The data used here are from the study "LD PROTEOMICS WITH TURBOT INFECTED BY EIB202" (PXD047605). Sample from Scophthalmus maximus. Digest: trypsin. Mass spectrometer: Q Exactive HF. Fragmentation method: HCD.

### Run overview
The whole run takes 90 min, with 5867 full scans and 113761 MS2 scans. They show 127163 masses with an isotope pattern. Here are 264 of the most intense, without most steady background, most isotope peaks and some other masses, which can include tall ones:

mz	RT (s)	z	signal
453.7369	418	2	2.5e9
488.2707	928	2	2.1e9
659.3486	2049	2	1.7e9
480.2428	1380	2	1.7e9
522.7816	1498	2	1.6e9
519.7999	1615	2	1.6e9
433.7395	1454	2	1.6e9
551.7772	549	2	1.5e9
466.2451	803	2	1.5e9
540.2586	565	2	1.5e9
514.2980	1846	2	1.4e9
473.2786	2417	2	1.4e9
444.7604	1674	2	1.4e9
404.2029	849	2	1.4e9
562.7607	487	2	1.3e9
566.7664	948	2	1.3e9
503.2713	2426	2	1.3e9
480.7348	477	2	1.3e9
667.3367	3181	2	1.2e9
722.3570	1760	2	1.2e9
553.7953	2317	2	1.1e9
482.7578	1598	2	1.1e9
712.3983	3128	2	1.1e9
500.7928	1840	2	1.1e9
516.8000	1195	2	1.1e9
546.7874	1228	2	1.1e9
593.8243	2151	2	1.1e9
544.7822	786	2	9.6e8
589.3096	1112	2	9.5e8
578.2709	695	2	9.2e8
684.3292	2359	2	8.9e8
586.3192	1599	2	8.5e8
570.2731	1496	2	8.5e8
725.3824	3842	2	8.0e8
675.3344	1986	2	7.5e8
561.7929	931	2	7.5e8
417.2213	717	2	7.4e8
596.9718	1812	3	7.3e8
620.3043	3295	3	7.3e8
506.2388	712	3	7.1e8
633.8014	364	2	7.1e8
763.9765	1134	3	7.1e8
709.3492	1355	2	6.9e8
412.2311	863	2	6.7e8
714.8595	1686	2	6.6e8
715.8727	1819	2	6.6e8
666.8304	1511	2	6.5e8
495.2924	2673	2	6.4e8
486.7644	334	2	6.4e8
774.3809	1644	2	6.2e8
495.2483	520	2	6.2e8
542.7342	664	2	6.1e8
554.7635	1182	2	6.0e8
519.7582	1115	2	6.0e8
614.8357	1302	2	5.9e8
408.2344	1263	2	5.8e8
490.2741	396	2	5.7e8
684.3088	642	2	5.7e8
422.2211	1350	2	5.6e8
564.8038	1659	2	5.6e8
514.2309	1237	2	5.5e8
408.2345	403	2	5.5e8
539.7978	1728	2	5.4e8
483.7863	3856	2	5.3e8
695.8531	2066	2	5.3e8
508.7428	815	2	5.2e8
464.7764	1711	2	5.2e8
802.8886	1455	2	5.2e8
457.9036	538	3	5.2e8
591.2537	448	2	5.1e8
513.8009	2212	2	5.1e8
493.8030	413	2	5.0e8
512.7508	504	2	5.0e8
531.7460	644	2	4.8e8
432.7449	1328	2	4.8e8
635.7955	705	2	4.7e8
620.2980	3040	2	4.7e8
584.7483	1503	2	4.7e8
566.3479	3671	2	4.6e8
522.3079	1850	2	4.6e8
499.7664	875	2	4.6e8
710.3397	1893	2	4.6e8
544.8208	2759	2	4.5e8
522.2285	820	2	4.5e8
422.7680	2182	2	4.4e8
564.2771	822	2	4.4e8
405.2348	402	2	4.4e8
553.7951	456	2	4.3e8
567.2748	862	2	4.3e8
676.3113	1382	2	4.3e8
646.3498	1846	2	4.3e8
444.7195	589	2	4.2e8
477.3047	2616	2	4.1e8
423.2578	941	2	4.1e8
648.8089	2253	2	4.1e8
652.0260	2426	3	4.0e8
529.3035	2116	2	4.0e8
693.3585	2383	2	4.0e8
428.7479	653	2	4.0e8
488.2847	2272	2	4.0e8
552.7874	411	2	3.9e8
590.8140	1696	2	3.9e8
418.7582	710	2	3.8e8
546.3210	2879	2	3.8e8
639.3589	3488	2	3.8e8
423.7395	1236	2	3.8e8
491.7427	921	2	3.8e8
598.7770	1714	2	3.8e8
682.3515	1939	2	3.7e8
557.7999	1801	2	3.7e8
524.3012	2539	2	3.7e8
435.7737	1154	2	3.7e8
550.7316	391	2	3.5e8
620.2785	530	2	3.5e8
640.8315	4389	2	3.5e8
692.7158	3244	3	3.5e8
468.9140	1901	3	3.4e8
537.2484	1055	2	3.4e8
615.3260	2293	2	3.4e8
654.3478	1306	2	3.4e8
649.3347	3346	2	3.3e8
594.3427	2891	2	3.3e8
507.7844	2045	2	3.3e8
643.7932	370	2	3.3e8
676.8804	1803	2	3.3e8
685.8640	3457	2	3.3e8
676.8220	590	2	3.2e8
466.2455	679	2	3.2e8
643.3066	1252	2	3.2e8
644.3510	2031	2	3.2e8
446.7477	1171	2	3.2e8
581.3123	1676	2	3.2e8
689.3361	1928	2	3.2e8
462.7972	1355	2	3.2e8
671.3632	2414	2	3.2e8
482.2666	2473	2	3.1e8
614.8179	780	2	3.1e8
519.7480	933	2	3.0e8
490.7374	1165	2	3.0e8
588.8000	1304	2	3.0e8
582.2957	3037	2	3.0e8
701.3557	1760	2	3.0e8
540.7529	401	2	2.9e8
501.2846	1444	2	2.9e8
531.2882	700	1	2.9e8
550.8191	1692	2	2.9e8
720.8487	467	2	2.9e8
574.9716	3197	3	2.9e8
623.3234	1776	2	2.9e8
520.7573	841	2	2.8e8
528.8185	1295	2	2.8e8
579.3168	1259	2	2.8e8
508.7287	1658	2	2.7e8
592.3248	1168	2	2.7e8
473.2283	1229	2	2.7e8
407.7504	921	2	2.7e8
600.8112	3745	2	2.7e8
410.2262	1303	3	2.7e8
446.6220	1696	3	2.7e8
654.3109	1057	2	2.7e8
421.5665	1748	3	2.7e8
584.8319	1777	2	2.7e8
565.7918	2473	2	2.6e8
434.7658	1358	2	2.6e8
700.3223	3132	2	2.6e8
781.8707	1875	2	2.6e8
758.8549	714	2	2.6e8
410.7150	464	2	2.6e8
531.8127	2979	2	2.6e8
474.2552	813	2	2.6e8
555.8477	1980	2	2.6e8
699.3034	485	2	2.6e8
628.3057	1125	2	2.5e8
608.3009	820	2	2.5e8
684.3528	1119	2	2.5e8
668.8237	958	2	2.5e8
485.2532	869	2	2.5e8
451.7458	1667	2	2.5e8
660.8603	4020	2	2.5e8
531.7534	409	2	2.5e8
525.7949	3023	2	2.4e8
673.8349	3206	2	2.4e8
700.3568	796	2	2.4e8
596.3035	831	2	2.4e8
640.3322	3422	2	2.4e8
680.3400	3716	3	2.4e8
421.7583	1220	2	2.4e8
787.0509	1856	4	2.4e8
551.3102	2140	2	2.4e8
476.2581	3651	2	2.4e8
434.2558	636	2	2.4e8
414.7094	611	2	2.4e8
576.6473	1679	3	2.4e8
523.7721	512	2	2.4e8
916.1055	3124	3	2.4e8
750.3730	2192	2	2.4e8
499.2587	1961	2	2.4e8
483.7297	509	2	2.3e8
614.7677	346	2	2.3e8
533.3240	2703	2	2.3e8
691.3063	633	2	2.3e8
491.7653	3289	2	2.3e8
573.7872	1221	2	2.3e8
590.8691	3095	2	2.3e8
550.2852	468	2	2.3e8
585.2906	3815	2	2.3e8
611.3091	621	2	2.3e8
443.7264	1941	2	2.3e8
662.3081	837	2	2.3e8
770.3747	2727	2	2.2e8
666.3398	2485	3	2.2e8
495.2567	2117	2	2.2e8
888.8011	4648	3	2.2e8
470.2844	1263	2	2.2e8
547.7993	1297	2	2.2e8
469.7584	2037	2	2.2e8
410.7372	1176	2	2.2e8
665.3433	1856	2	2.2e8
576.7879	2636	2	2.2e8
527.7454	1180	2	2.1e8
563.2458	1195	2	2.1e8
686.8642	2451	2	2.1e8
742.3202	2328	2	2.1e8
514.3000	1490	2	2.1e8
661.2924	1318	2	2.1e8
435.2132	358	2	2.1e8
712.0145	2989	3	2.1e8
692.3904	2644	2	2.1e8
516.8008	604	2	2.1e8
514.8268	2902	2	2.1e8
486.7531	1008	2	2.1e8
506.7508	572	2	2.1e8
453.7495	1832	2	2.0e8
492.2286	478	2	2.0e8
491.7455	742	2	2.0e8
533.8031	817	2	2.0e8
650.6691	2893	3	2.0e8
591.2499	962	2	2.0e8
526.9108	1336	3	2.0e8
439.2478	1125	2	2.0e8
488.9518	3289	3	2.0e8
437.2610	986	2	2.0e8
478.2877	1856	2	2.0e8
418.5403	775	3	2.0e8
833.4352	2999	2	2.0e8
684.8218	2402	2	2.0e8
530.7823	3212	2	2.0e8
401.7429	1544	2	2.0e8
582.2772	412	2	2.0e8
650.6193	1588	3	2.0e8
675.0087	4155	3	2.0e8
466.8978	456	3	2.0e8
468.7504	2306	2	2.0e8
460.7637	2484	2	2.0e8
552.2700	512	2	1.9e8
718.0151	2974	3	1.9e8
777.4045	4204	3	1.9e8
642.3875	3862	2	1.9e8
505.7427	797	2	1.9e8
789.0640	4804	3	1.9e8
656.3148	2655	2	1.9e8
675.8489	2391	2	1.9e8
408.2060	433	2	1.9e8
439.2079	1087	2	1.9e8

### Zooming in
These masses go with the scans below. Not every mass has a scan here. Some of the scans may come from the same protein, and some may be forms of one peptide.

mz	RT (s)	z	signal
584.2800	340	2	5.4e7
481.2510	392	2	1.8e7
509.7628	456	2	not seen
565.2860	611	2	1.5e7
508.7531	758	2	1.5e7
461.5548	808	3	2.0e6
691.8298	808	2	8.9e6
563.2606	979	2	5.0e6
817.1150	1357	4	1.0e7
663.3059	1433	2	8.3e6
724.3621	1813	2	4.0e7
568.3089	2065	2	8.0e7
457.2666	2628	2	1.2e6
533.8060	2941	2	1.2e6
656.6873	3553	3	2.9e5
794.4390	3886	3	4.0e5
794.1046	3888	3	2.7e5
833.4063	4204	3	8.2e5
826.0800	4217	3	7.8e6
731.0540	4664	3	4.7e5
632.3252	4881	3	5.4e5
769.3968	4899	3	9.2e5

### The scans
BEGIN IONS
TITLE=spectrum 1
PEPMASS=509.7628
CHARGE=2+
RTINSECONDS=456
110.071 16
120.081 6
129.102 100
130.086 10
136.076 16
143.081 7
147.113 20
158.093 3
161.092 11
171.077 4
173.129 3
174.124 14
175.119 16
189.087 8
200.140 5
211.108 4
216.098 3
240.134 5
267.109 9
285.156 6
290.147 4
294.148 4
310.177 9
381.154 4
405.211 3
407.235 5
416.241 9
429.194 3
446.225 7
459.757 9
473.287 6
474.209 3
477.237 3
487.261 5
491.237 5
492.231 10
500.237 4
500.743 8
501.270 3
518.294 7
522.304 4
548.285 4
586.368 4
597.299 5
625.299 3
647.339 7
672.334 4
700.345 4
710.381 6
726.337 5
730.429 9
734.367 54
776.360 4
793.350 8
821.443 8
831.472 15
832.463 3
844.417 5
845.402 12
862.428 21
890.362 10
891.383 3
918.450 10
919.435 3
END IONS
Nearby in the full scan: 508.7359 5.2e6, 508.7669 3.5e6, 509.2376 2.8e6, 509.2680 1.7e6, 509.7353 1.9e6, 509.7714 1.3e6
Annotation:
| m/z | ion |
|---|---|
| 175.12 | y1 |
| 405.21 | y3 |
| 518.29 | y4 |
| 647.34 | y5 |
| 734.37 | y6 |
| 862.43 | y7 |
| 285.16 | b2 |
| 844.42 | b7 |
| 158.09 | y1-17 |
| 501.27 | y4-17 |
| 845.40 | y7-17 |
| 129.10 | a1 |
| 216.10 | int(QS) |
Putative IDs:
1. (cam)-VQSELTER - favoured, 75%

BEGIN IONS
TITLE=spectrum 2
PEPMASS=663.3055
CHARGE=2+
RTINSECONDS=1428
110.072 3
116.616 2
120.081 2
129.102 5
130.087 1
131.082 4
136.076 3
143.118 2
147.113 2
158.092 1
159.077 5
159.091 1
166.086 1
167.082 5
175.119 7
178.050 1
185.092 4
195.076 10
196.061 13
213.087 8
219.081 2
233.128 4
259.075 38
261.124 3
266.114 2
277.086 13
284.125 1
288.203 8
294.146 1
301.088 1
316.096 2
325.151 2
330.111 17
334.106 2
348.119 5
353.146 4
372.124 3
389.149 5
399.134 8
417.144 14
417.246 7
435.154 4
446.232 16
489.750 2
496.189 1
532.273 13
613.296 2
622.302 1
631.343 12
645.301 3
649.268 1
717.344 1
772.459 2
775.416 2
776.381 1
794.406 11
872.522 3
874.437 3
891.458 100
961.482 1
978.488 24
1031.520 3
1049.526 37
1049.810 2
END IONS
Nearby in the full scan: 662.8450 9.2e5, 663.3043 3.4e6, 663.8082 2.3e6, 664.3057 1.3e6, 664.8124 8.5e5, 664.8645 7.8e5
Annotation:
| m/z | ion |
|---|---|
| 175.12 | y1 |
| 288.20 | y2 |
| 417.25 | y3 |
| 532.27 | y4 |
| 631.34 | y5 |
| 794.41 | y6 |
| 891.46 | y7 |
| 446.23 | y7^2+ |
| 978.49 | y8 |
| 489.75 | y8^2+ |
| 1049.53 | y9 |
| 277.09 | b2 |
| 348.12 | b3 |
| 435.15 | b4 |
| 158.09 | y1-17 |
| 874.44 | y7-17 |
| 1031.52 | y9-18 |
| 213.09 | b2-64 |
| 259.08 | b2-18 |
| 284.13 | b3-64 |
| 330.11 | b3-18 |
| 417.14 | b4-18 |
| 131.08 | int(AS-28) |
| 159.08 | int(AS) |
| 167.08 | int(SP-18) |
| 185.09 | int(SP) |
| 219.08 | int(M(ox)A) |
| 233.13 | int(PY-28) |
| 261.12 | int(PY) |
| 717.34 | int(PYVDEL) |
| 136.08 | imm Y |
Putative IDs:
1. EM(ox)ASPYVDELR - secure, 99%

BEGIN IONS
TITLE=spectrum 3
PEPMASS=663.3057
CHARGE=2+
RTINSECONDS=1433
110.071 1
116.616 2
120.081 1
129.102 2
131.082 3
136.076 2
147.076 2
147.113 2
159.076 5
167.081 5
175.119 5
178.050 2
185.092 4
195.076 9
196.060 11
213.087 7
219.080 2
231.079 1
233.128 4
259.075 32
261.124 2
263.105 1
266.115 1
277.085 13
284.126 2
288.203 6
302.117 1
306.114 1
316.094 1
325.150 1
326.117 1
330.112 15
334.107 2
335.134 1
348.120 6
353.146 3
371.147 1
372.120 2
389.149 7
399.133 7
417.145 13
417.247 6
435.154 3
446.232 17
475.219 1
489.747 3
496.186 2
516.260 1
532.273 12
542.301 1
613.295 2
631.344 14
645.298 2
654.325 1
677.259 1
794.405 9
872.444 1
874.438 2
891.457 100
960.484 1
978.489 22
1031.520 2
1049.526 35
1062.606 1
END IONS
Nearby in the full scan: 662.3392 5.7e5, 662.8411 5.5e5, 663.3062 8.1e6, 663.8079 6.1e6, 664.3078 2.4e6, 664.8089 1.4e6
The same precursor as scan 2 and at about the same time. Recurring here: that scan's y4, y5, y6, y7, y7^2+, y8, y8^2+ and y9.
Annotation:
| m/z | ion |
|---|---|
| 175.12 | y1 |
| 288.20 | y2 |
| 417.25 | y3 |
| 532.27 | y4 |
| 631.34 | y5 |
| 794.41 | y6 |
| 891.46 | y7 |
| 446.23 | y7^2+ |
| 978.49 | y8 |
| 489.75 | y8^2+ |
| 1049.53 | y9 |
| 277.09 | b2 |
| 348.12 | b3 |
| 435.15 | b4 |
| 874.44 | y7-17 |
| 960.48 | y8-18 |
| 1031.52 | y9-18 |
| 516.26 | y9-18^2+ |
| 213.09 | b2-64 |
| 259.08 | b2-18 |
| 284.13 | b3-64 |
| 330.11 | b3-18 |
| 417.15 | b4-18 |
| 677.26 | b6-18 |
| 131.08 | int(AS-28) |
| 159.08 | int(AS) |
| 167.08 | int(SP-18) |
| 185.09 | int(SP) |
| 219.08 | int(M(ox)A) |
| 233.13 | int(PY-28) |
| 261.12 | int(PY) |
| 306.11 | int(M(ox)AS) |
| 475.22 | int(PYVD) |
| 136.08 | imm Y |
Putative IDs:
1. EM(ox)ASPYVDELR - secure, 99%

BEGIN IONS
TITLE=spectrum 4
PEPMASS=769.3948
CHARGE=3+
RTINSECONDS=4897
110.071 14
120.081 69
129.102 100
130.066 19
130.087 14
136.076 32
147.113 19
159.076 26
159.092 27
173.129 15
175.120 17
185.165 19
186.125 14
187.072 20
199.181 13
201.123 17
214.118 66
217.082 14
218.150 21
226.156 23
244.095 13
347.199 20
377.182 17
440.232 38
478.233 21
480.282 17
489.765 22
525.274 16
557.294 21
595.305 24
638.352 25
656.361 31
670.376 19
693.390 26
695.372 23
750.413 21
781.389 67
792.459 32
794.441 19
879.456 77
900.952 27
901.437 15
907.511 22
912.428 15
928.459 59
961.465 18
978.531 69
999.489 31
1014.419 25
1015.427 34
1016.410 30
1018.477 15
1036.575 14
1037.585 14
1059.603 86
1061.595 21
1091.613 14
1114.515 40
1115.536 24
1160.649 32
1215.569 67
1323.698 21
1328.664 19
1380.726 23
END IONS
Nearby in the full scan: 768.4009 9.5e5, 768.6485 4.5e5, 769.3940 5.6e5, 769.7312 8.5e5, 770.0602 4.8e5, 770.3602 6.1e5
Annotation:
| m/z | ion |
|---|---|
| 147.11 | y1 |
| 218.15 | y2 |
| 480.28 | y4 |
| 595.31 | y5 |
| 781.39 | y6 |
| 928.46 | y7 |
| 999.49 | y8 |
| 1114.52 | y9 |
| 1215.57 | y10 |
| 1328.66 | y11 |
| 187.07 | b2 |
| 750.41 | b7 |
| 879.46 | b8 |
| 440.23 | b8^2+ |
| 978.53 | b9 |
| 489.77 | b9^2+ |
| 1091.61 | b10 |
| 129.10 | y1-18 |
| 130.09 | y1-17 |
| 201.12 | y2-17 |
| 159.08 | a2 |
| 217.08 | int(TD) |
| 226.16 | int(PK) |
| 693.39 | int(PKPQIE) |
| 120.08 | imm F |
| 136.08 | imm Y |
| 159.09 | imm W |
Putative IDs:
1. DAPKPQIEVLTDAFWDYVAK - secure, 99%

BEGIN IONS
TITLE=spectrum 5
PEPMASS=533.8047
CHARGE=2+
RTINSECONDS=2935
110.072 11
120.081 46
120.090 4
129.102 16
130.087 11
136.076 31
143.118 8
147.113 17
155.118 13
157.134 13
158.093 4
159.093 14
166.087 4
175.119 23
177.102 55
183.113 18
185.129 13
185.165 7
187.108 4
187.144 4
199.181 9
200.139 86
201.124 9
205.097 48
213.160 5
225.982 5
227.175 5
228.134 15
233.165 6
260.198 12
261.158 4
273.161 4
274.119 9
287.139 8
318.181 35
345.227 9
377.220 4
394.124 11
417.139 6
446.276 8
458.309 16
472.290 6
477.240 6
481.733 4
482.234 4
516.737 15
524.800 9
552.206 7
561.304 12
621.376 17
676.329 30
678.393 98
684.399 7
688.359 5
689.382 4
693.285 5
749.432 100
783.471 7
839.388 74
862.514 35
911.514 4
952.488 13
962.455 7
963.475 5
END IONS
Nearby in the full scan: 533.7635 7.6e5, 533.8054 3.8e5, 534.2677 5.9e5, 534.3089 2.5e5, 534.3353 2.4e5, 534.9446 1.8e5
Annotation:
| m/z | ion |
|---|---|
| 175.12 | y1 |
| 345.23 | y3 |
| 458.31 | y4 |
| 621.38 | y5 |
| 678.39 | y6 |
| 749.43 | y7 |
| 862.51 | y8 |
| 205.10 | b2 |
| 318.18 | b3 |
| 158.09 | y1-17 |
| 177.10 | a2 |
| 524.80 | parent-18^2+ |
| 157.13 | int(LA-28) |
| 185.13 | int(LA) |
| 185.17 | int(IV-28) |
| 213.16 | int(IV) |
| 233.17 | int(FL-28) |
| 261.16 | int(FL) |
| 120.08 | imm F |
| 136.08 | imm Y |
Putative IDs:
1. GFLAGYIVAR - secure, 99%

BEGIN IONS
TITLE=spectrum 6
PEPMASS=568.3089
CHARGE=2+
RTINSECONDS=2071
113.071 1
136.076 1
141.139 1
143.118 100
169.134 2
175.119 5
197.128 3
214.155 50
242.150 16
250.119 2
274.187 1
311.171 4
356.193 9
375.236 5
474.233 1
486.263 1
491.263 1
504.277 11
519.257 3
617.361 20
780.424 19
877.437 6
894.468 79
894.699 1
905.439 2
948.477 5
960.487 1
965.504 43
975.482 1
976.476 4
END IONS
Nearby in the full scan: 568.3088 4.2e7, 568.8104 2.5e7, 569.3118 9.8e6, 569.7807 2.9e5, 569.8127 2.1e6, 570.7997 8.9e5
Annotation: none
Putative IDs: unknown

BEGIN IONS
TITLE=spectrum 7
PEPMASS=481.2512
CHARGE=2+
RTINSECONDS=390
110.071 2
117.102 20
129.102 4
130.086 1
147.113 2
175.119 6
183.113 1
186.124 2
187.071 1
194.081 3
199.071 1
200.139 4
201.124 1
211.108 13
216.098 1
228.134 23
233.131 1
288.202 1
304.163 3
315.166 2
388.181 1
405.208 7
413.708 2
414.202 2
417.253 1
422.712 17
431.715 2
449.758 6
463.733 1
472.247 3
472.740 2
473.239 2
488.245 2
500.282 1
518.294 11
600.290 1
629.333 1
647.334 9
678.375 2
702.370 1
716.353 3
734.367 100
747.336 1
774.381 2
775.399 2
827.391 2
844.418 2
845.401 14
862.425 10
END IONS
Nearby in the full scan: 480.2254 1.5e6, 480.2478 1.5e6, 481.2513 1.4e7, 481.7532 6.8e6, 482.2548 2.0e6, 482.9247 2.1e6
Annotation:
| m/z | ion |
|---|---|
| 175.12 | y1 |
| 304.16 | y2 |
| 405.21 | y3 |
| 518.29 | y4 |
| 647.33 | y5 |
| 734.37 | y6 |
| 862.43 | y7 |
| 431.72 | y7^2+ |
| 228.13 | b2 |
| 315.17 | b3 |
| 388.18 | y3-17 |
| 500.28 | y4-18 |
| 716.35 | y6-18 |
| 844.42 | y7-18 |
| 845.40 | y7-17 |
| 422.71 | y7-18^2+ |
| 211.11 | b2-17 |
| 200.14 | a2 |
| 472.25 | parent-18^2+ |
| 472.74 | parent-17^2+ |
| 216.10 | int(QS) |
| 473.24 | parent-17^2+ isotope |
Putative IDs:
1. VQSELTER - secure, 99%

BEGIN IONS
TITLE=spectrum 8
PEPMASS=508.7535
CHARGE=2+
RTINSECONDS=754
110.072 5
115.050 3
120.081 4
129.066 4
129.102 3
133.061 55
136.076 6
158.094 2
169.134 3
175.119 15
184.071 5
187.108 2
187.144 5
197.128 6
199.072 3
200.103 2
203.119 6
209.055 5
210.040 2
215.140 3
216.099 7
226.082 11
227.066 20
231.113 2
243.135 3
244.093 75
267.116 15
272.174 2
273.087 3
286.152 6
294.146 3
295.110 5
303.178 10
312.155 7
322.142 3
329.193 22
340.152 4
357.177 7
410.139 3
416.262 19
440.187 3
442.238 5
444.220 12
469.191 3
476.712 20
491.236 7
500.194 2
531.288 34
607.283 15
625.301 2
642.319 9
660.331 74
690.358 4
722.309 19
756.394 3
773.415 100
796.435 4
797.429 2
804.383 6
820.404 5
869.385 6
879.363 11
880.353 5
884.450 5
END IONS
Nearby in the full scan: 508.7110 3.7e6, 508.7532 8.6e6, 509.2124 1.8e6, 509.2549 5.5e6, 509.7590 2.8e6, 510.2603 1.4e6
Annotation:
| m/z | ion |
|---|---|
| 175.12 | y1 |
| 303.18 | y2 |
| 416.26 | y3 |
| 531.29 | y4 |
| 660.33 | y5 |
| 773.42 | y6 |
| 244.09 | b2 |
| 357.18 | b3 |
| 158.09 | y1-17 |
| 286.15 | y2-17 |
| 642.32 | y5-18 |
| 756.39 | y6-17 |
| 884.45 | y7-17 |
| 442.24 | y7-18^2+ |
| 226.08 | b2-18 |
| 227.07 | b2-17 |
| 340.15 | b3-17 |
| 469.19 | b4-17 |
| 216.10 | a2 |
| 215.14 | int(LE-28) |
| 243.14 | int(LE) |
Putative IDs:
1. DQLEDIQR - secure, 99%

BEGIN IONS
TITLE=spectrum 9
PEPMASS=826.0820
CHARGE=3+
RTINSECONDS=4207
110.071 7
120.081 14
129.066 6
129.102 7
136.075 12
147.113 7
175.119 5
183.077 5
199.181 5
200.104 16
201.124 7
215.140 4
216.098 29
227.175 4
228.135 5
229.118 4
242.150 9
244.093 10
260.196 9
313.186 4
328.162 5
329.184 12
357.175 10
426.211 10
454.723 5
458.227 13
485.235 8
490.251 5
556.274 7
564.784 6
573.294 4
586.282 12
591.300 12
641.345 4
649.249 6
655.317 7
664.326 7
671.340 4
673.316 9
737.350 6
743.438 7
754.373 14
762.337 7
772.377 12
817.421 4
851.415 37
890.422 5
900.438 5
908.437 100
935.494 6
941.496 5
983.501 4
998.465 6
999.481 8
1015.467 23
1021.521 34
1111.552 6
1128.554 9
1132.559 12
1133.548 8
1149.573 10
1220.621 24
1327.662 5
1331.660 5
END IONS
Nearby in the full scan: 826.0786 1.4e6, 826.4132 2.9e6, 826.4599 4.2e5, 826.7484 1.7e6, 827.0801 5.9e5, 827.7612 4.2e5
Annotation:
| m/z | ion |
|---|---|
| 147.11 | y1 |
| 260.20 | y2 |
| 490.25 | y4 |
| 591.30 | y5 |
| 754.37 | y6 |
| 851.42 | y7 |
| 426.21 | y7^2+ |
| 908.44 | y8 |
| 454.72 | y8^2+ |
| 1021.52 | y9 |
| 1149.57 | y10 |
| 1220.62 | y11 |
| 216.10 | b2 |
| 329.18 | b3 |
| 458.23 | b4 |
| 586.28 | b5 |
| 673.32 | b6 |
| 772.38 | b7 |
| 900.44 | b8 |
| 1015.47 | b9 |
| 1128.55 | b10 |
| 1327.66 | b12 |
| 129.10 | y1-18 |
| 573.29 | y5-18 |
| 890.42 | y8-18 |
| 1132.56 | y10-17 |
| 1331.66 | y12-17 |
| 200.10 | int(QA) |
| 201.12 | int(DL-28) |
| 228.14 | int(NL) |
| 229.12 | int(DL) |
| 242.15 | int(LQ) |
| 244.09 | int(QD) |
| 313.19 | int(LQA) |
| 328.16 | int(QAQ) |
| 357.18 | int(NLE) |
| 485.24 | int(NLEQ) |
| 136.08 | imm Y |
Putative IDs:
1. TNLEQSVQDLQAQLGPYTDDLK - secure, 99%

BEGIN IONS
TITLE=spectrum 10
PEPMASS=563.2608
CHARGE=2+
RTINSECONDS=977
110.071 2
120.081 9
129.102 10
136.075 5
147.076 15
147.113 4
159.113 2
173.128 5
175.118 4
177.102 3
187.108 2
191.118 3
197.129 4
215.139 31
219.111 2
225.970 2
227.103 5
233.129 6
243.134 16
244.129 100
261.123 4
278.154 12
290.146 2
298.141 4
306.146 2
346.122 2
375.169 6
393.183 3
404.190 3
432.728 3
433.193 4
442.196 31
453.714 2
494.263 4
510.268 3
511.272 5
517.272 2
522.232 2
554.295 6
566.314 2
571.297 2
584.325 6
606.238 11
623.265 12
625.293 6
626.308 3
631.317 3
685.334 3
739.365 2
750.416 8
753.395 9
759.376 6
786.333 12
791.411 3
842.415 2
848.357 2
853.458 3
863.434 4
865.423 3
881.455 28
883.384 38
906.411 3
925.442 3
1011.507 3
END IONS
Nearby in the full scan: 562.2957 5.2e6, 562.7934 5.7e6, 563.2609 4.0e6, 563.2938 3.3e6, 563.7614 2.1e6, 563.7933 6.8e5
Annotation:
| m/z | ion |
|---|---|
| 147.11 | y1 |
| 278.15 | y2 |
| 393.18 | y3 |
| 623.27 | y5 |
| 786.33 | y6 |
| 883.38 | y7 |
| 442.20 | y7^2+ |
| 243.13 | b2 |
| 848.36 | b7 |
| 129.10 | y1-18 |
| 261.12 | y2-17 |
| 375.17 | y3-18 |
| 606.24 | y5-17 |
| 433.19 | y7-18^2+ |
| 215.14 | a2 |
| 346.12 | int(TED) |
| 136.08 | imm Y |
Putative IDs:
1. LEPYTEDMK - secure, 99%
Apparently also in the isolation window: FAM(ox)QNLNDR/2 at m/z 562.76, with y1 175.12, b2 219.11, y2 290.15, y3 404.19, y4 517.27, y5 631.32, y6 759.38, y7 906.41

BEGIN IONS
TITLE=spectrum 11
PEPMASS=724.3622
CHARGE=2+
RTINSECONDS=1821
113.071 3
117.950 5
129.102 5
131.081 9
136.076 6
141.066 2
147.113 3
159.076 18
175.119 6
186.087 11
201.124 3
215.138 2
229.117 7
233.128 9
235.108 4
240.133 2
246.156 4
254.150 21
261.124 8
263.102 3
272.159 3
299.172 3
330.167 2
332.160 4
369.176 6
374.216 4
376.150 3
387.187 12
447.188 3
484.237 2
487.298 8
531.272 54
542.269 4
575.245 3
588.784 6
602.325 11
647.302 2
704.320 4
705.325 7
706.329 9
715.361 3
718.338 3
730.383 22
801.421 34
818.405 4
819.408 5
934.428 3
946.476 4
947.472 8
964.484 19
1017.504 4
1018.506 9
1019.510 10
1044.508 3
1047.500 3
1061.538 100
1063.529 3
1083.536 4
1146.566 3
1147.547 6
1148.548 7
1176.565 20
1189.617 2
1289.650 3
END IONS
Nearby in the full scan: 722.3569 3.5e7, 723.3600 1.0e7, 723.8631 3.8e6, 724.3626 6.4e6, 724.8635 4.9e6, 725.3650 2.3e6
Annotation:
| m/z | ion |
|---|---|
| 175.12 | y1 |
| 246.16 | y2 |
| 374.22 | y3 |
| 487.30 | y4 |
| 602.33 | y5 |
| 730.38 | y6 |
| 801.42 | y7 |
| 964.48 | y8 |
| 1061.54 | y9 |
| 531.27 | y9^2+ |
| 1176.57 | y10 |
| 588.78 | y10^2+ |
| 1289.65 | y11 |
| 159.08 | b2 |
| 272.16 | b3 |
| 387.19 | b4 |
| 484.24 | b5 |
| 647.30 | b6 |
| 718.34 | b7 |
| 946.48 | y8-18 |
| 1044.51 | y9-17 |
| 141.07 | b2-18 |
| 254.15 | b3-18 |
| 369.18 | b4-18 |
| 131.08 | a2 |
| 715.36 | parent-18^2+ |
| 201.12 | int(LD-28) |
| 215.14 | int(TL) |
| 229.12 | int(LD) |
| 233.13 | int(PY-28) |
| 235.11 | int(YA) |
| 261.12 | int(PY) |
| 330.17 | int(TLD) |
| 332.16 | int(PYA) |
| 376.15 | int(DPY) |
| 447.19 | int(DPYA) |
| 575.25 | int(PYAQD) |
| 136.08 | imm Y |
Putative IDs:
1. GTLDPYAQDLQAR - secure, 99%

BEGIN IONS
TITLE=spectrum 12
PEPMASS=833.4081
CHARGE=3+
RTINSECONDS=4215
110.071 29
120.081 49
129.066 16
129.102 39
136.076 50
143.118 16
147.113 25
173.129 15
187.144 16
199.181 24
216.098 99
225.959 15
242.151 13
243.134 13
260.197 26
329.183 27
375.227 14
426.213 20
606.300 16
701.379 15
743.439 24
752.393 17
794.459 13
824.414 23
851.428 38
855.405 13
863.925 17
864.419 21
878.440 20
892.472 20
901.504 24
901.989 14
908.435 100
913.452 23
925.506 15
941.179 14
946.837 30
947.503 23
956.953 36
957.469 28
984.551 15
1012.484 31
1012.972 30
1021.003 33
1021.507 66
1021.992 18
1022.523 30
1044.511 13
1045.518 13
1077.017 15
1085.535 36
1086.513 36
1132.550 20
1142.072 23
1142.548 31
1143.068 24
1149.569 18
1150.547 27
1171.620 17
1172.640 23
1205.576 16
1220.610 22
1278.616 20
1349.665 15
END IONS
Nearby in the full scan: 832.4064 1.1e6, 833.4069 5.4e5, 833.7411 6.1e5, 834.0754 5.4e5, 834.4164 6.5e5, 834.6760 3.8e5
Compared with scan 9, the neutral mass is about 21.98 Da heavier. The peaks in common include scan 9's y1, y2, y7, y7^2+, y8, y9, y10 and y11. Shifted by that mass: that scan's b10 to 1150.55.
Annotation:
| m/z | ion |
|---|---|
| 147.11 | y1 |
| 260.20 | y2 |
| 375.23 | y3 |
| 851.43 | y7 |
| 426.21 | y7^2+ |
| 908.44 | y8 |
| 1021.51 | y9 |
| 1149.57 | y10 |
| 1220.61 | y11 |
| 863.93 | y15^2+ |
| 913.45 | y16^2+ |
| 956.95 | y17^2+ |
| 1021.00 | y18^2+ |
| 1085.54 | y19^2+ |
| 1142.07 | y20^2+ |
| 216.10 | b2 |
| 329.18 | b3 |
| 1150.55 | b10 |
| 1278.62 | b11 |
| 129.10 | y1-18 |
| 1132.55 | y10-17 |
| 855.41 | y15-17^2+ |
| 1012.48 | y18-17^2+ |
| 1077.02 | y19-17^2+ |
| 242.15 | int(LQ) |
| 243.13 | int(LE) |
| 136.08 | imm Y |
| 864.42 | y15^2+ isotope |
Putative IDs:
1. TNLEQSVQDLQAQLGPYTDDLK plus a sodium ion in place of a proton (+21.982 Da), site not determined - probable, 90%

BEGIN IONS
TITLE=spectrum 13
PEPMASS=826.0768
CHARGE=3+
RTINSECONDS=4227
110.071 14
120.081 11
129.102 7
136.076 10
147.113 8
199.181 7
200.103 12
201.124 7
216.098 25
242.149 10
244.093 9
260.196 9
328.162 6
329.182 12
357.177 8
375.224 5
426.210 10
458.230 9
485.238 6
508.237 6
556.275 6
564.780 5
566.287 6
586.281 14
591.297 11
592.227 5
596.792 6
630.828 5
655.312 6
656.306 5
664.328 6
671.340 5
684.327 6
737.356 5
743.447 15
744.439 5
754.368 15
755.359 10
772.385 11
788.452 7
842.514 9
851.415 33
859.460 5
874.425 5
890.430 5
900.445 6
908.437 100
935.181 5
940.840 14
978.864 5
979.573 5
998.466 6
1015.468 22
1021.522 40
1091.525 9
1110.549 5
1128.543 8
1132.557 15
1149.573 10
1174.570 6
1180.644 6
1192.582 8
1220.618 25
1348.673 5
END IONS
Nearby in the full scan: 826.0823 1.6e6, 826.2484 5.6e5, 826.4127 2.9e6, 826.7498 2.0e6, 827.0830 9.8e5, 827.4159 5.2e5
Same precursor as scan 9 and at about the same time. The peaks in common include scan 9's y5, y6, y7, y7^2+, y8, y9, y10 and y11.
Annotation:
| m/z | ion |
|---|---|
| 147.11 | y1 |
| 260.20 | y2 |
| 375.22 | y3 |
| 591.30 | y5 |
| 754.37 | y6 |
| 851.42 | y7 |
| 426.21 | y7^2+ |
| 908.44 | y8 |
| 1021.52 | y9 |
| 1149.57 | y10 |
| 1220.62 | y11 |
| 1348.67 | y12 |
| 216.10 | b2 |
| 329.18 | b3 |
| 458.23 | b4 |
| 586.28 | b5 |
| 772.39 | b7 |
| 900.45 | b8 |
| 1015.47 | b9 |
| 1128.54 | b10 |
| 129.10 | y1-18 |
| 890.43 | y8-18 |
| 1132.56 | y10-17 |
| 566.29 | y10-18^2+ |
| 655.31 | b6-18 |
| 755.36 | b7-17 |
| 1110.55 | b10-18 |
| 200.10 | int(QA) |
| 242.15 | int(LQ) |
| 244.09 | int(QD) |
| 328.16 | int(QAQ) |
| 357.18 | int(NLE) |
| 485.24 | int(NLEQ) |
| 592.23 | int(PYTDD) |
| 136.08 | imm Y |
Putative IDs:
1. TNLEQSVQDLQAQLGPYTDDLK - secure, 99%

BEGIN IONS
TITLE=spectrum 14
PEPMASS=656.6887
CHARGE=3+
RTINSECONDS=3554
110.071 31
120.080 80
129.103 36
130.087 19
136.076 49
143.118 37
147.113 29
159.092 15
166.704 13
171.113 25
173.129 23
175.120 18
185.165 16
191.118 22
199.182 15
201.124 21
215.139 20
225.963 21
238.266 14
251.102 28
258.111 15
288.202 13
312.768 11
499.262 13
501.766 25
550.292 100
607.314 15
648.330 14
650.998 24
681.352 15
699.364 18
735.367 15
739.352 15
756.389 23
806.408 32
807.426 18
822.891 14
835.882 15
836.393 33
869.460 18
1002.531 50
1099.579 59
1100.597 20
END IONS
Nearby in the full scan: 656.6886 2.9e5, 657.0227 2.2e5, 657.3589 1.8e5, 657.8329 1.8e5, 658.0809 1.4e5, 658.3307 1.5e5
Annotation:
| m/z | ion |
|---|---|
| 147.11 | y1 |
| 607.31 | y5 |
| 735.37 | y6 |
| 806.41 | y7 |
| 1002.53 | y9 |
| 501.77 | y9^2+ |
| 1099.58 | y10 |
| 550.29 | y10^2+ |
| 171.11 | b2 |
| 756.39 | b7 |
| 869.46 | b8 |
| 129.10 | y1-18 |
| 130.09 | y1-17 |
| 739.35 | b7-17 |
| 143.12 | a2 |
| 173.13 | int(SI-28) |
| 201.12 | int(SI) |
| 215.14 | int(IT) |
| 258.11 | int(QE) |
Putative IDs:
1. AVSIQEQLPPVAQDMITK - probable, 90%

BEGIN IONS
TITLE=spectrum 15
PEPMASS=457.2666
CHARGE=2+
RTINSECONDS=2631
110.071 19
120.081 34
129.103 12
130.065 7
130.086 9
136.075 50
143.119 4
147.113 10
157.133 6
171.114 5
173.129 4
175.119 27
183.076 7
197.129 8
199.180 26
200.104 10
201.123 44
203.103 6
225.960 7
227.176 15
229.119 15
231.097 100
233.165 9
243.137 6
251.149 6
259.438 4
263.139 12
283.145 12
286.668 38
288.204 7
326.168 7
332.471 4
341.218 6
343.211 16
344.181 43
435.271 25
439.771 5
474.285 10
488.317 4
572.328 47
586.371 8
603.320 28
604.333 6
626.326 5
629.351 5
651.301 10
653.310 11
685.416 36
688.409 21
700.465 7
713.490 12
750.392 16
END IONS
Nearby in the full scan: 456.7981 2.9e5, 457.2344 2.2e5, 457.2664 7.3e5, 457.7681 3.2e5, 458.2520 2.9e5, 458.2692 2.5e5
Annotation:
| m/z | ion |
|---|---|
| 175.12 | y1 |
| 288.20 | y2 |
| 435.27 | y3 |
| 572.33 | y4 |
| 286.67 | y4^2+ |
| 685.42 | y5 |
| 343.21 | y5^2+ |
| 229.12 | b2 |
| 626.33 | b5 |
| 201.12 | a2 |
| 110.07 | imm H |
| 120.08 | imm F |
Putative IDs:
1. DIIHFLR - probable, 95%

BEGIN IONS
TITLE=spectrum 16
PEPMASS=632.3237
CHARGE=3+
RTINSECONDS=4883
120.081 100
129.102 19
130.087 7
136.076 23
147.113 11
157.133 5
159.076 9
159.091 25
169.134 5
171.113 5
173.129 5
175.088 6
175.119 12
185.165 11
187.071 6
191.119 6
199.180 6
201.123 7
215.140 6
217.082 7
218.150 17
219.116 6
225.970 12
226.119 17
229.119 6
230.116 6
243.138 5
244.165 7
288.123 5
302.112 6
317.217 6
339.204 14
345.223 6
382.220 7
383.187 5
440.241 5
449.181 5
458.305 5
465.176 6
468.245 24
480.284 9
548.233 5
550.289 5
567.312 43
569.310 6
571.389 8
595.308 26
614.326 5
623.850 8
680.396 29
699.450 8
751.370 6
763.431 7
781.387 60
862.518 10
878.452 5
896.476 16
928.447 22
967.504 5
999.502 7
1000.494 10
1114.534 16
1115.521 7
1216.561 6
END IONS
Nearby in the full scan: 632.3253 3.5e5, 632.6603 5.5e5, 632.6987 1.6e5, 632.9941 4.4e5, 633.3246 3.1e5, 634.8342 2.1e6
Against scan 4, this peptide measures about 411.21 Da lighter. The peaks in common include that scan's y1, y2, y4, y5, y6, y7, y8 and y9. Moved by the same mass: scan 4's b7 to 339.20 (b3 here), b8 to 468.25 (b4 here), b9 to 567.31 (b5 here), b10 to 680.40 (b6 here).
Annotation:
| m/z | ion |
|---|---|
| 147.11 | y1 |
| 218.15 | y2 |
| 317.22 | y3 |
| 480.28 | y4 |
| 595.31 | y5 |
| 781.39 | y6 |
| 928.45 | y7 |
| 999.50 | y8 |
| 1114.53 | y9 |
| 226.12 | b2 |
| 339.20 | b3 |
| 468.25 | b4 |
| 567.31 | b5 |
| 680.40 | b6 |
| 896.48 | b8 |
| 967.50 | b9 |
| 129.10 | y1-18 |
| 130.09 | y1-17 |
| 201.12 | y2-17 |
| 550.29 | b5-17 |
| 763.43 | b7-18 |
| 878.45 | b8-18 |
| 159.08 | int(DA-28) |
| 171.11 | int(VA) |
| 187.07 | int(DA) |
| 215.14 | int(LT) |
| 217.08 | int(TD) |
| 229.12 | int(EV) |
| 302.11 | int(WD) |
| 449.18 | int(FWD) |
| 465.18 | int(WDY) |
| 120.08 | imm F |
| 136.08 | imm Y |
| 159.09 | imm W |
Putative IDs:
1. PQIEVLTDAFWDYVAK - secure, 99%

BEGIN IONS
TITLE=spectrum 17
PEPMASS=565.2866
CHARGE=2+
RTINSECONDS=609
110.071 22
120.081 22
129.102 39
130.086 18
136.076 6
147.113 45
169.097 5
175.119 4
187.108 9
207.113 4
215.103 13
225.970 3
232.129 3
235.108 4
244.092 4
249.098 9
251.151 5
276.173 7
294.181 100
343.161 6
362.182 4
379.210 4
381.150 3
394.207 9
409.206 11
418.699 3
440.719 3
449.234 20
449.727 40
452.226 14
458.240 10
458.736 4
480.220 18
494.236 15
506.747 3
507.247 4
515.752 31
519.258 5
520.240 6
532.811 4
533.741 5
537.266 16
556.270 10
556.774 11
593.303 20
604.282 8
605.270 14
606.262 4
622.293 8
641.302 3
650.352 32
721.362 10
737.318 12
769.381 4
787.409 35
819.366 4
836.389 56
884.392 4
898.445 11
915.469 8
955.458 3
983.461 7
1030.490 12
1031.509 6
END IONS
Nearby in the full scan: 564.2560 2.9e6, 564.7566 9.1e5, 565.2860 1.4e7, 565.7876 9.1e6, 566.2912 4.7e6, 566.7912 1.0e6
Annotation:
| m/z | ion |
|---|---|
| 147.11 | y1 |
| 294.18 | y2 |
| 409.21 | y3 |
| 537.27 | y4 |
| 650.35 | y5 |
| 787.41 | y6 |
| 394.21 | y6^2+ |
| 915.47 | y7 |
| 458.24 | y7^2+ |
| 1030.49 | y8 |
| 515.75 | y8^2+ |
| 215.10 | b2 |
| 343.16 | b3 |
| 480.22 | b4 |
| 593.30 | b5 |
| 721.36 | b6 |
| 836.39 | b7 |
| 418.70 | b7^2+ |
| 983.46 | b8 |
| 129.10 | y1-18 |
| 130.09 | y1-17 |
| 276.17 | y2-18 |
| 519.26 | y4-18 |
| 520.24 | y4-17 |
| 898.45 | y7-17 |
| 449.23 | y7-18^2+ |
| 449.73 | y7-17^2+ |
| 506.75 | y8-18^2+ |
| 819.37 | b7-17 |
| 187.11 | a2 |
| 452.23 | a4 |
| 955.46 | a8 |
| 556.77 | parent-17^2+ |
| 244.09 | int(DQ) |
| 251.15 | int(HL) |
| 379.21 | int(QHL) |
| 381.15 | int(DQH) |
| 494.24 | int(DQHL) |
| 110.07 | imm H |
| 120.08 | imm F |
| 507.25 | y8-18^2+ isotope |
Putative IDs:
1. VDQHLQDFK - secure, 99%

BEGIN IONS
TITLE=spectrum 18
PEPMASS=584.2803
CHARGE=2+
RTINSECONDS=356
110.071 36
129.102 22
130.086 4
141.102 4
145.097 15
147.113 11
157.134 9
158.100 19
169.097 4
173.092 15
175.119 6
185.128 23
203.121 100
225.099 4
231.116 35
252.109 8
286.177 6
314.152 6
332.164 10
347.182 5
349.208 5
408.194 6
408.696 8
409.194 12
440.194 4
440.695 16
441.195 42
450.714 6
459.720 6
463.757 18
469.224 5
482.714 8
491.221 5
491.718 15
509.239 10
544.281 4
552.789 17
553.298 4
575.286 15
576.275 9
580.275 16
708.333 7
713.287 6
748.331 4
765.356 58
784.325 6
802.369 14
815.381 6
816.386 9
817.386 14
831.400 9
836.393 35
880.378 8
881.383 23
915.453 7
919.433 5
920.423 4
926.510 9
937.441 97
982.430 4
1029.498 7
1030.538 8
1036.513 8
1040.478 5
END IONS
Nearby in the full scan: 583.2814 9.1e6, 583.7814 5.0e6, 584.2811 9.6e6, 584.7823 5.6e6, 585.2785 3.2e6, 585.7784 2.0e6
Annotation: none
Putative IDs: none found

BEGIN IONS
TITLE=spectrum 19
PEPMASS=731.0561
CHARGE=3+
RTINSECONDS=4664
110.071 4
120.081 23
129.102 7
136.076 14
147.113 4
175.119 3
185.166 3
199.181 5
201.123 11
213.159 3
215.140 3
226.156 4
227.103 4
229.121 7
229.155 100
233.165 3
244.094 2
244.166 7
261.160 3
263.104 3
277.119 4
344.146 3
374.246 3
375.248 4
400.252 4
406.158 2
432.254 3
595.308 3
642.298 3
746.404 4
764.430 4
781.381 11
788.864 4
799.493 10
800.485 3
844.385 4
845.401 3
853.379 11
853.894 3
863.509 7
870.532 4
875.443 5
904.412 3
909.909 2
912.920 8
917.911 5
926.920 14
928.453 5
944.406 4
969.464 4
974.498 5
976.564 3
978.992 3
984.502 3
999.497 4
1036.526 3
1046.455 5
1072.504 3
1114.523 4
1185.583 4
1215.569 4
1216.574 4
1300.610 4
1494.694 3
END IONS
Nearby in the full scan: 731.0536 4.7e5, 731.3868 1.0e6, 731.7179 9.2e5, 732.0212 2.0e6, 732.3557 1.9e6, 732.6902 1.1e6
Compared with scan 4, this peptide measures about 115.02 Da lighter. Recurring here: that scan's y1, y5, y6, y7, y8, y9 and y10. Moved by the same mass, divided by the ion's charge: that scan's b8 to 764.43 (b7 here), b9 to 863.51 (b8 here), b9^2+ to 432.25 (b8^2+ here).
Annotation:
| m/z | ion |
|---|---|
| 147.11 | y1 |
| 595.31 | y5 |
| 781.38 | y6 |
| 928.45 | y7 |
| 999.50 | y8 |
| 1114.52 | y9 |
| 1215.57 | y10 |
| 764.43 | b7 |
| 863.51 | b8 |
| 432.25 | b8^2+ |
| 129.10 | y1-18 |
| 201.12 | y2-17 |
| 978.99 | b17-17^2+ |
| 120.08 | imm F |
| 136.08 | imm Y |
| 1216.57 | y10 isotope |
Putative IDs:
1. APKPQIEVLTDAFWDYVAK - secure, 99%

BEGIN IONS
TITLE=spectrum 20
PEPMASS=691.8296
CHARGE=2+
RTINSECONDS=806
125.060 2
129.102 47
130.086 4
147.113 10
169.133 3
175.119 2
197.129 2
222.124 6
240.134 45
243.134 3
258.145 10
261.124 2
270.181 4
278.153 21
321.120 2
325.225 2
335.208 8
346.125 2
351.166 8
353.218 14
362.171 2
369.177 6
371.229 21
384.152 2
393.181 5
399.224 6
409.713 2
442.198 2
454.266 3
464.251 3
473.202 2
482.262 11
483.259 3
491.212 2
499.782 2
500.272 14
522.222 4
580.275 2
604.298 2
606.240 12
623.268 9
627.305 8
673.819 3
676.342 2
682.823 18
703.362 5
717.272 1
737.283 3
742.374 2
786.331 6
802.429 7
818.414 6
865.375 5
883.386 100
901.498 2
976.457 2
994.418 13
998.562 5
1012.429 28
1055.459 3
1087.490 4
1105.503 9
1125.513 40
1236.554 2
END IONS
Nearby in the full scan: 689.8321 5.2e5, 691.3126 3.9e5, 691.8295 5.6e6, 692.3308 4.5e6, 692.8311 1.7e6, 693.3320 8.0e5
Relative to scan 10, this peptide measures about 257.14 Da heavier. The peaks in common include that scan's y1, y2, y3, y5, y6, y7 and y7^2+. Moved by the same mass: that scan's b2 to 500.27 (b4 here), b7 to 1105.50 (b9 here).
Annotation:
| m/z | ion |
|---|---|
| 147.11 | y1 |
| 278.15 | y2 |
| 393.18 | y3 |
| 522.22 | y4 |
| 623.27 | y5 |
| 786.33 | y6 |
| 883.39 | y7 |
| 442.20 | y7^2+ |
| 1012.43 | y8 |
| 1125.51 | y9 |
| 627.31 | y10^2+ |
| 258.15 | b2 |
| 371.23 | b3 |
| 500.27 | b4 |
| 1105.50 | b9 |
| 1236.55 | b10 |
| 129.10 | y1-18 |
| 130.09 | y1-17 |
| 261.12 | y2-17 |
| 606.24 | y5-17 |
| 865.38 | y7-18 |
| 994.42 | y8-18 |
| 240.13 | b2-18 |
| 353.22 | b3-18 |
| 482.26 | b4-18 |
| 742.37 | b6-18 |
| 1087.49 | b9-18 |
| 682.82 | parent-18^2+ |
| 243.13 | int(LE) |
| 346.13 | int(TED) |
| 362.17 | int(PYT) |
| 491.21 | int(EPYT) |
| 737.28 | int(PYTEDM) |
Putative IDs:
1. EKLEPYTEDMK - secure, 99%

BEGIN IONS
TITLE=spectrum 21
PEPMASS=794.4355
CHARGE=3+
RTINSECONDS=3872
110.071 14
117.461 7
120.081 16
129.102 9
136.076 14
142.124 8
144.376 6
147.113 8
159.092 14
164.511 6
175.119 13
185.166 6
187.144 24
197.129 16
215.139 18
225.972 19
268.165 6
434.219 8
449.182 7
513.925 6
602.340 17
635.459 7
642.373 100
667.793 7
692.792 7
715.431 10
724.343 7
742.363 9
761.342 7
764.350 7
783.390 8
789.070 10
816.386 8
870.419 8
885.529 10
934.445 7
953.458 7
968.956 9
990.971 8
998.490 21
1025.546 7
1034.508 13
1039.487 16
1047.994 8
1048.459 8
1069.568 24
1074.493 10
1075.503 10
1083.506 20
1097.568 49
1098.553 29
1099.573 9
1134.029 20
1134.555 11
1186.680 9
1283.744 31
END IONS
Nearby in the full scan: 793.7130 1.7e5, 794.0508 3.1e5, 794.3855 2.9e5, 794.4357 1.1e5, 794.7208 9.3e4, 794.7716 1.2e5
Annotation:
| m/z | ion |
|---|---|
| 147.11 | y1 |
| 1186.68 | y12 |
| 1283.74 | y13 |
| 642.37 | y13^2+ |
| 742.36 | b6 |
| 870.42 | b7 |
| 998.49 | b9 |
| 1097.57 | b10 |
| 129.10 | y1-18 |
| 120.08 | b2-17^2+ |
| 1069.57 | a10 |
Putative IDs:
1. RVEDEIQAGVPPGGSLLASPFLK at M+1 - probable, 90%

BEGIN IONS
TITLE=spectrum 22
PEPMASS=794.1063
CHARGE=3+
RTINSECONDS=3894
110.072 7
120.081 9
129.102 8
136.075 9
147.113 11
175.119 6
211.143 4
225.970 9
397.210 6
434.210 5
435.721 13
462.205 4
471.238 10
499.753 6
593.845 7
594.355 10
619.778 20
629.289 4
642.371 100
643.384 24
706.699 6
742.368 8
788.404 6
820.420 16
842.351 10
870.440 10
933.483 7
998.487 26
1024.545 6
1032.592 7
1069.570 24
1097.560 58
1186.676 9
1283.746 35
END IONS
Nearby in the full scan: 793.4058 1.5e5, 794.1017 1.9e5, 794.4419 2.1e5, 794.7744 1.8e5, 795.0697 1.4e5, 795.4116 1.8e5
Annotation:
| m/z | ion |
|---|---|
| 147.11 | y1 |
| 1032.59 | y10 |
| 1186.68 | y12 |
| 593.85 | y12^2+ |
| 1283.75 | y13 |
| 642.37 | y13^2+ |
| 629.29 | b5 |
| 742.37 | b6 |
| 870.44 | b7 |
| 435.72 | b7^2+ |
| 471.24 | b8^2+ |
| 998.49 | b9 |
| 499.75 | b9^2+ |
| 1097.56 | b10 |
| 129.10 | y1-18 |
| 120.08 | b2-17^2+ |
| 1069.57 | a10 |
Putative IDs:
1. RVEDEIQAGVPPGGSLLASPFLK - probable, 90%

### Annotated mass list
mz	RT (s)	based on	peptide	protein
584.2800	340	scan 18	no label	-
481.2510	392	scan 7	VQSELTER	Apolipoprotein A-IV-like (A0A6A4TDC8)
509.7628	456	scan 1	(cam)-VQSELTER (uncertain)	Apolipoprotein A-IV-like (A0A6A4TDC8), if the peptide is right
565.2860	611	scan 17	VDQHLQDFK	Apolipoprotein A-IV-like (A0A6A4TDC8)
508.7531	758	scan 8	DQLEDIQR	Uncharacterized protein (A0A8D3B7M5)
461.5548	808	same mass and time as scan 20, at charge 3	EKLEPYTEDMK	Apolipoprotein A-IV-like (A0A6A4TDC8)
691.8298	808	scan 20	EKLEPYTEDMK	Apolipoprotein A-IV-like (A0A6A4TDC8)
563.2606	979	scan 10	LEPYTEDMK	Apolipoprotein A-IV-like (A0A6A4TDC8)
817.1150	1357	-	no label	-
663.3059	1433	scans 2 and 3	EM(ox)ASPYVDELR	Apolipoprotein A-IV-like (A0A6A4TDC8)
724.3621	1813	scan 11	GTLDPYAQDLQAR	Apolipoprotein A-IV-like (A0A6A4TDC8)
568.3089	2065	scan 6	no label	-
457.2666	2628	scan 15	DIIHFLR	mre11a
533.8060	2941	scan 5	GFLAGYIVAR	Uncharacterized protein (A0A8D3B7M5)
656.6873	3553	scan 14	AVSIQEQLPPVAQDMITK	Apolipoprotein A-IV-like (A0A6A4TDC8)
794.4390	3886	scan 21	RVEDEIQAGVPPGGSLLASPFLK at M+1	Uncharacterized protein (A0A8D3B7M5)
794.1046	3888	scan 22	RVEDEIQAGVPPGGSLLASPFLK	Uncharacterized protein (A0A8D3B7M5)
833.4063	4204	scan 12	TNLEQSVQDLQAQLGPYTDDLK with a sodium ion in place of a proton (+21.982 Da) (unlocalised)	Apolipoprotein A-IV-like (A0A6A4TDC8)
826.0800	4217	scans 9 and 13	TNLEQSVQDLQAQLGPYTDDLK	Apolipoprotein A-IV-like (A0A6A4TDC8)
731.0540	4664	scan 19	APKPQIEVLTDAFWDYVAK	Apolipoprotein A-IV-like (A0A6A4TDC8)
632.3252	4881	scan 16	PQIEVLTDAFWDYVAK	Apolipoprotein A-IV-like (A0A6A4TDC8)
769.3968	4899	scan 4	DAPKPQIEVLTDAFWDYVAK	Apolipoprotein A-IV-like (A0A6A4TDC8)

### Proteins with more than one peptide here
- Scans 2, 3, 4, 7, 9, 10, 11, 12, 13, 14, 16, 17, 19 and 20: 11 peptides of Apolipoprotein A-IV-like (F2P81_002115, A0A6A4TDC8). These scans cover residues 56-75, 111-128, 149-159, 198-219, 222-230, 240-247 and 253-276 of its 288 residues. Scan 1 may belong here too.
- Scans 5, 8, 21 and 22: 3 peptides of Uncharacterized protein (A0A8D3B7M5). These scans cover residues 20-60 of its 104 residues.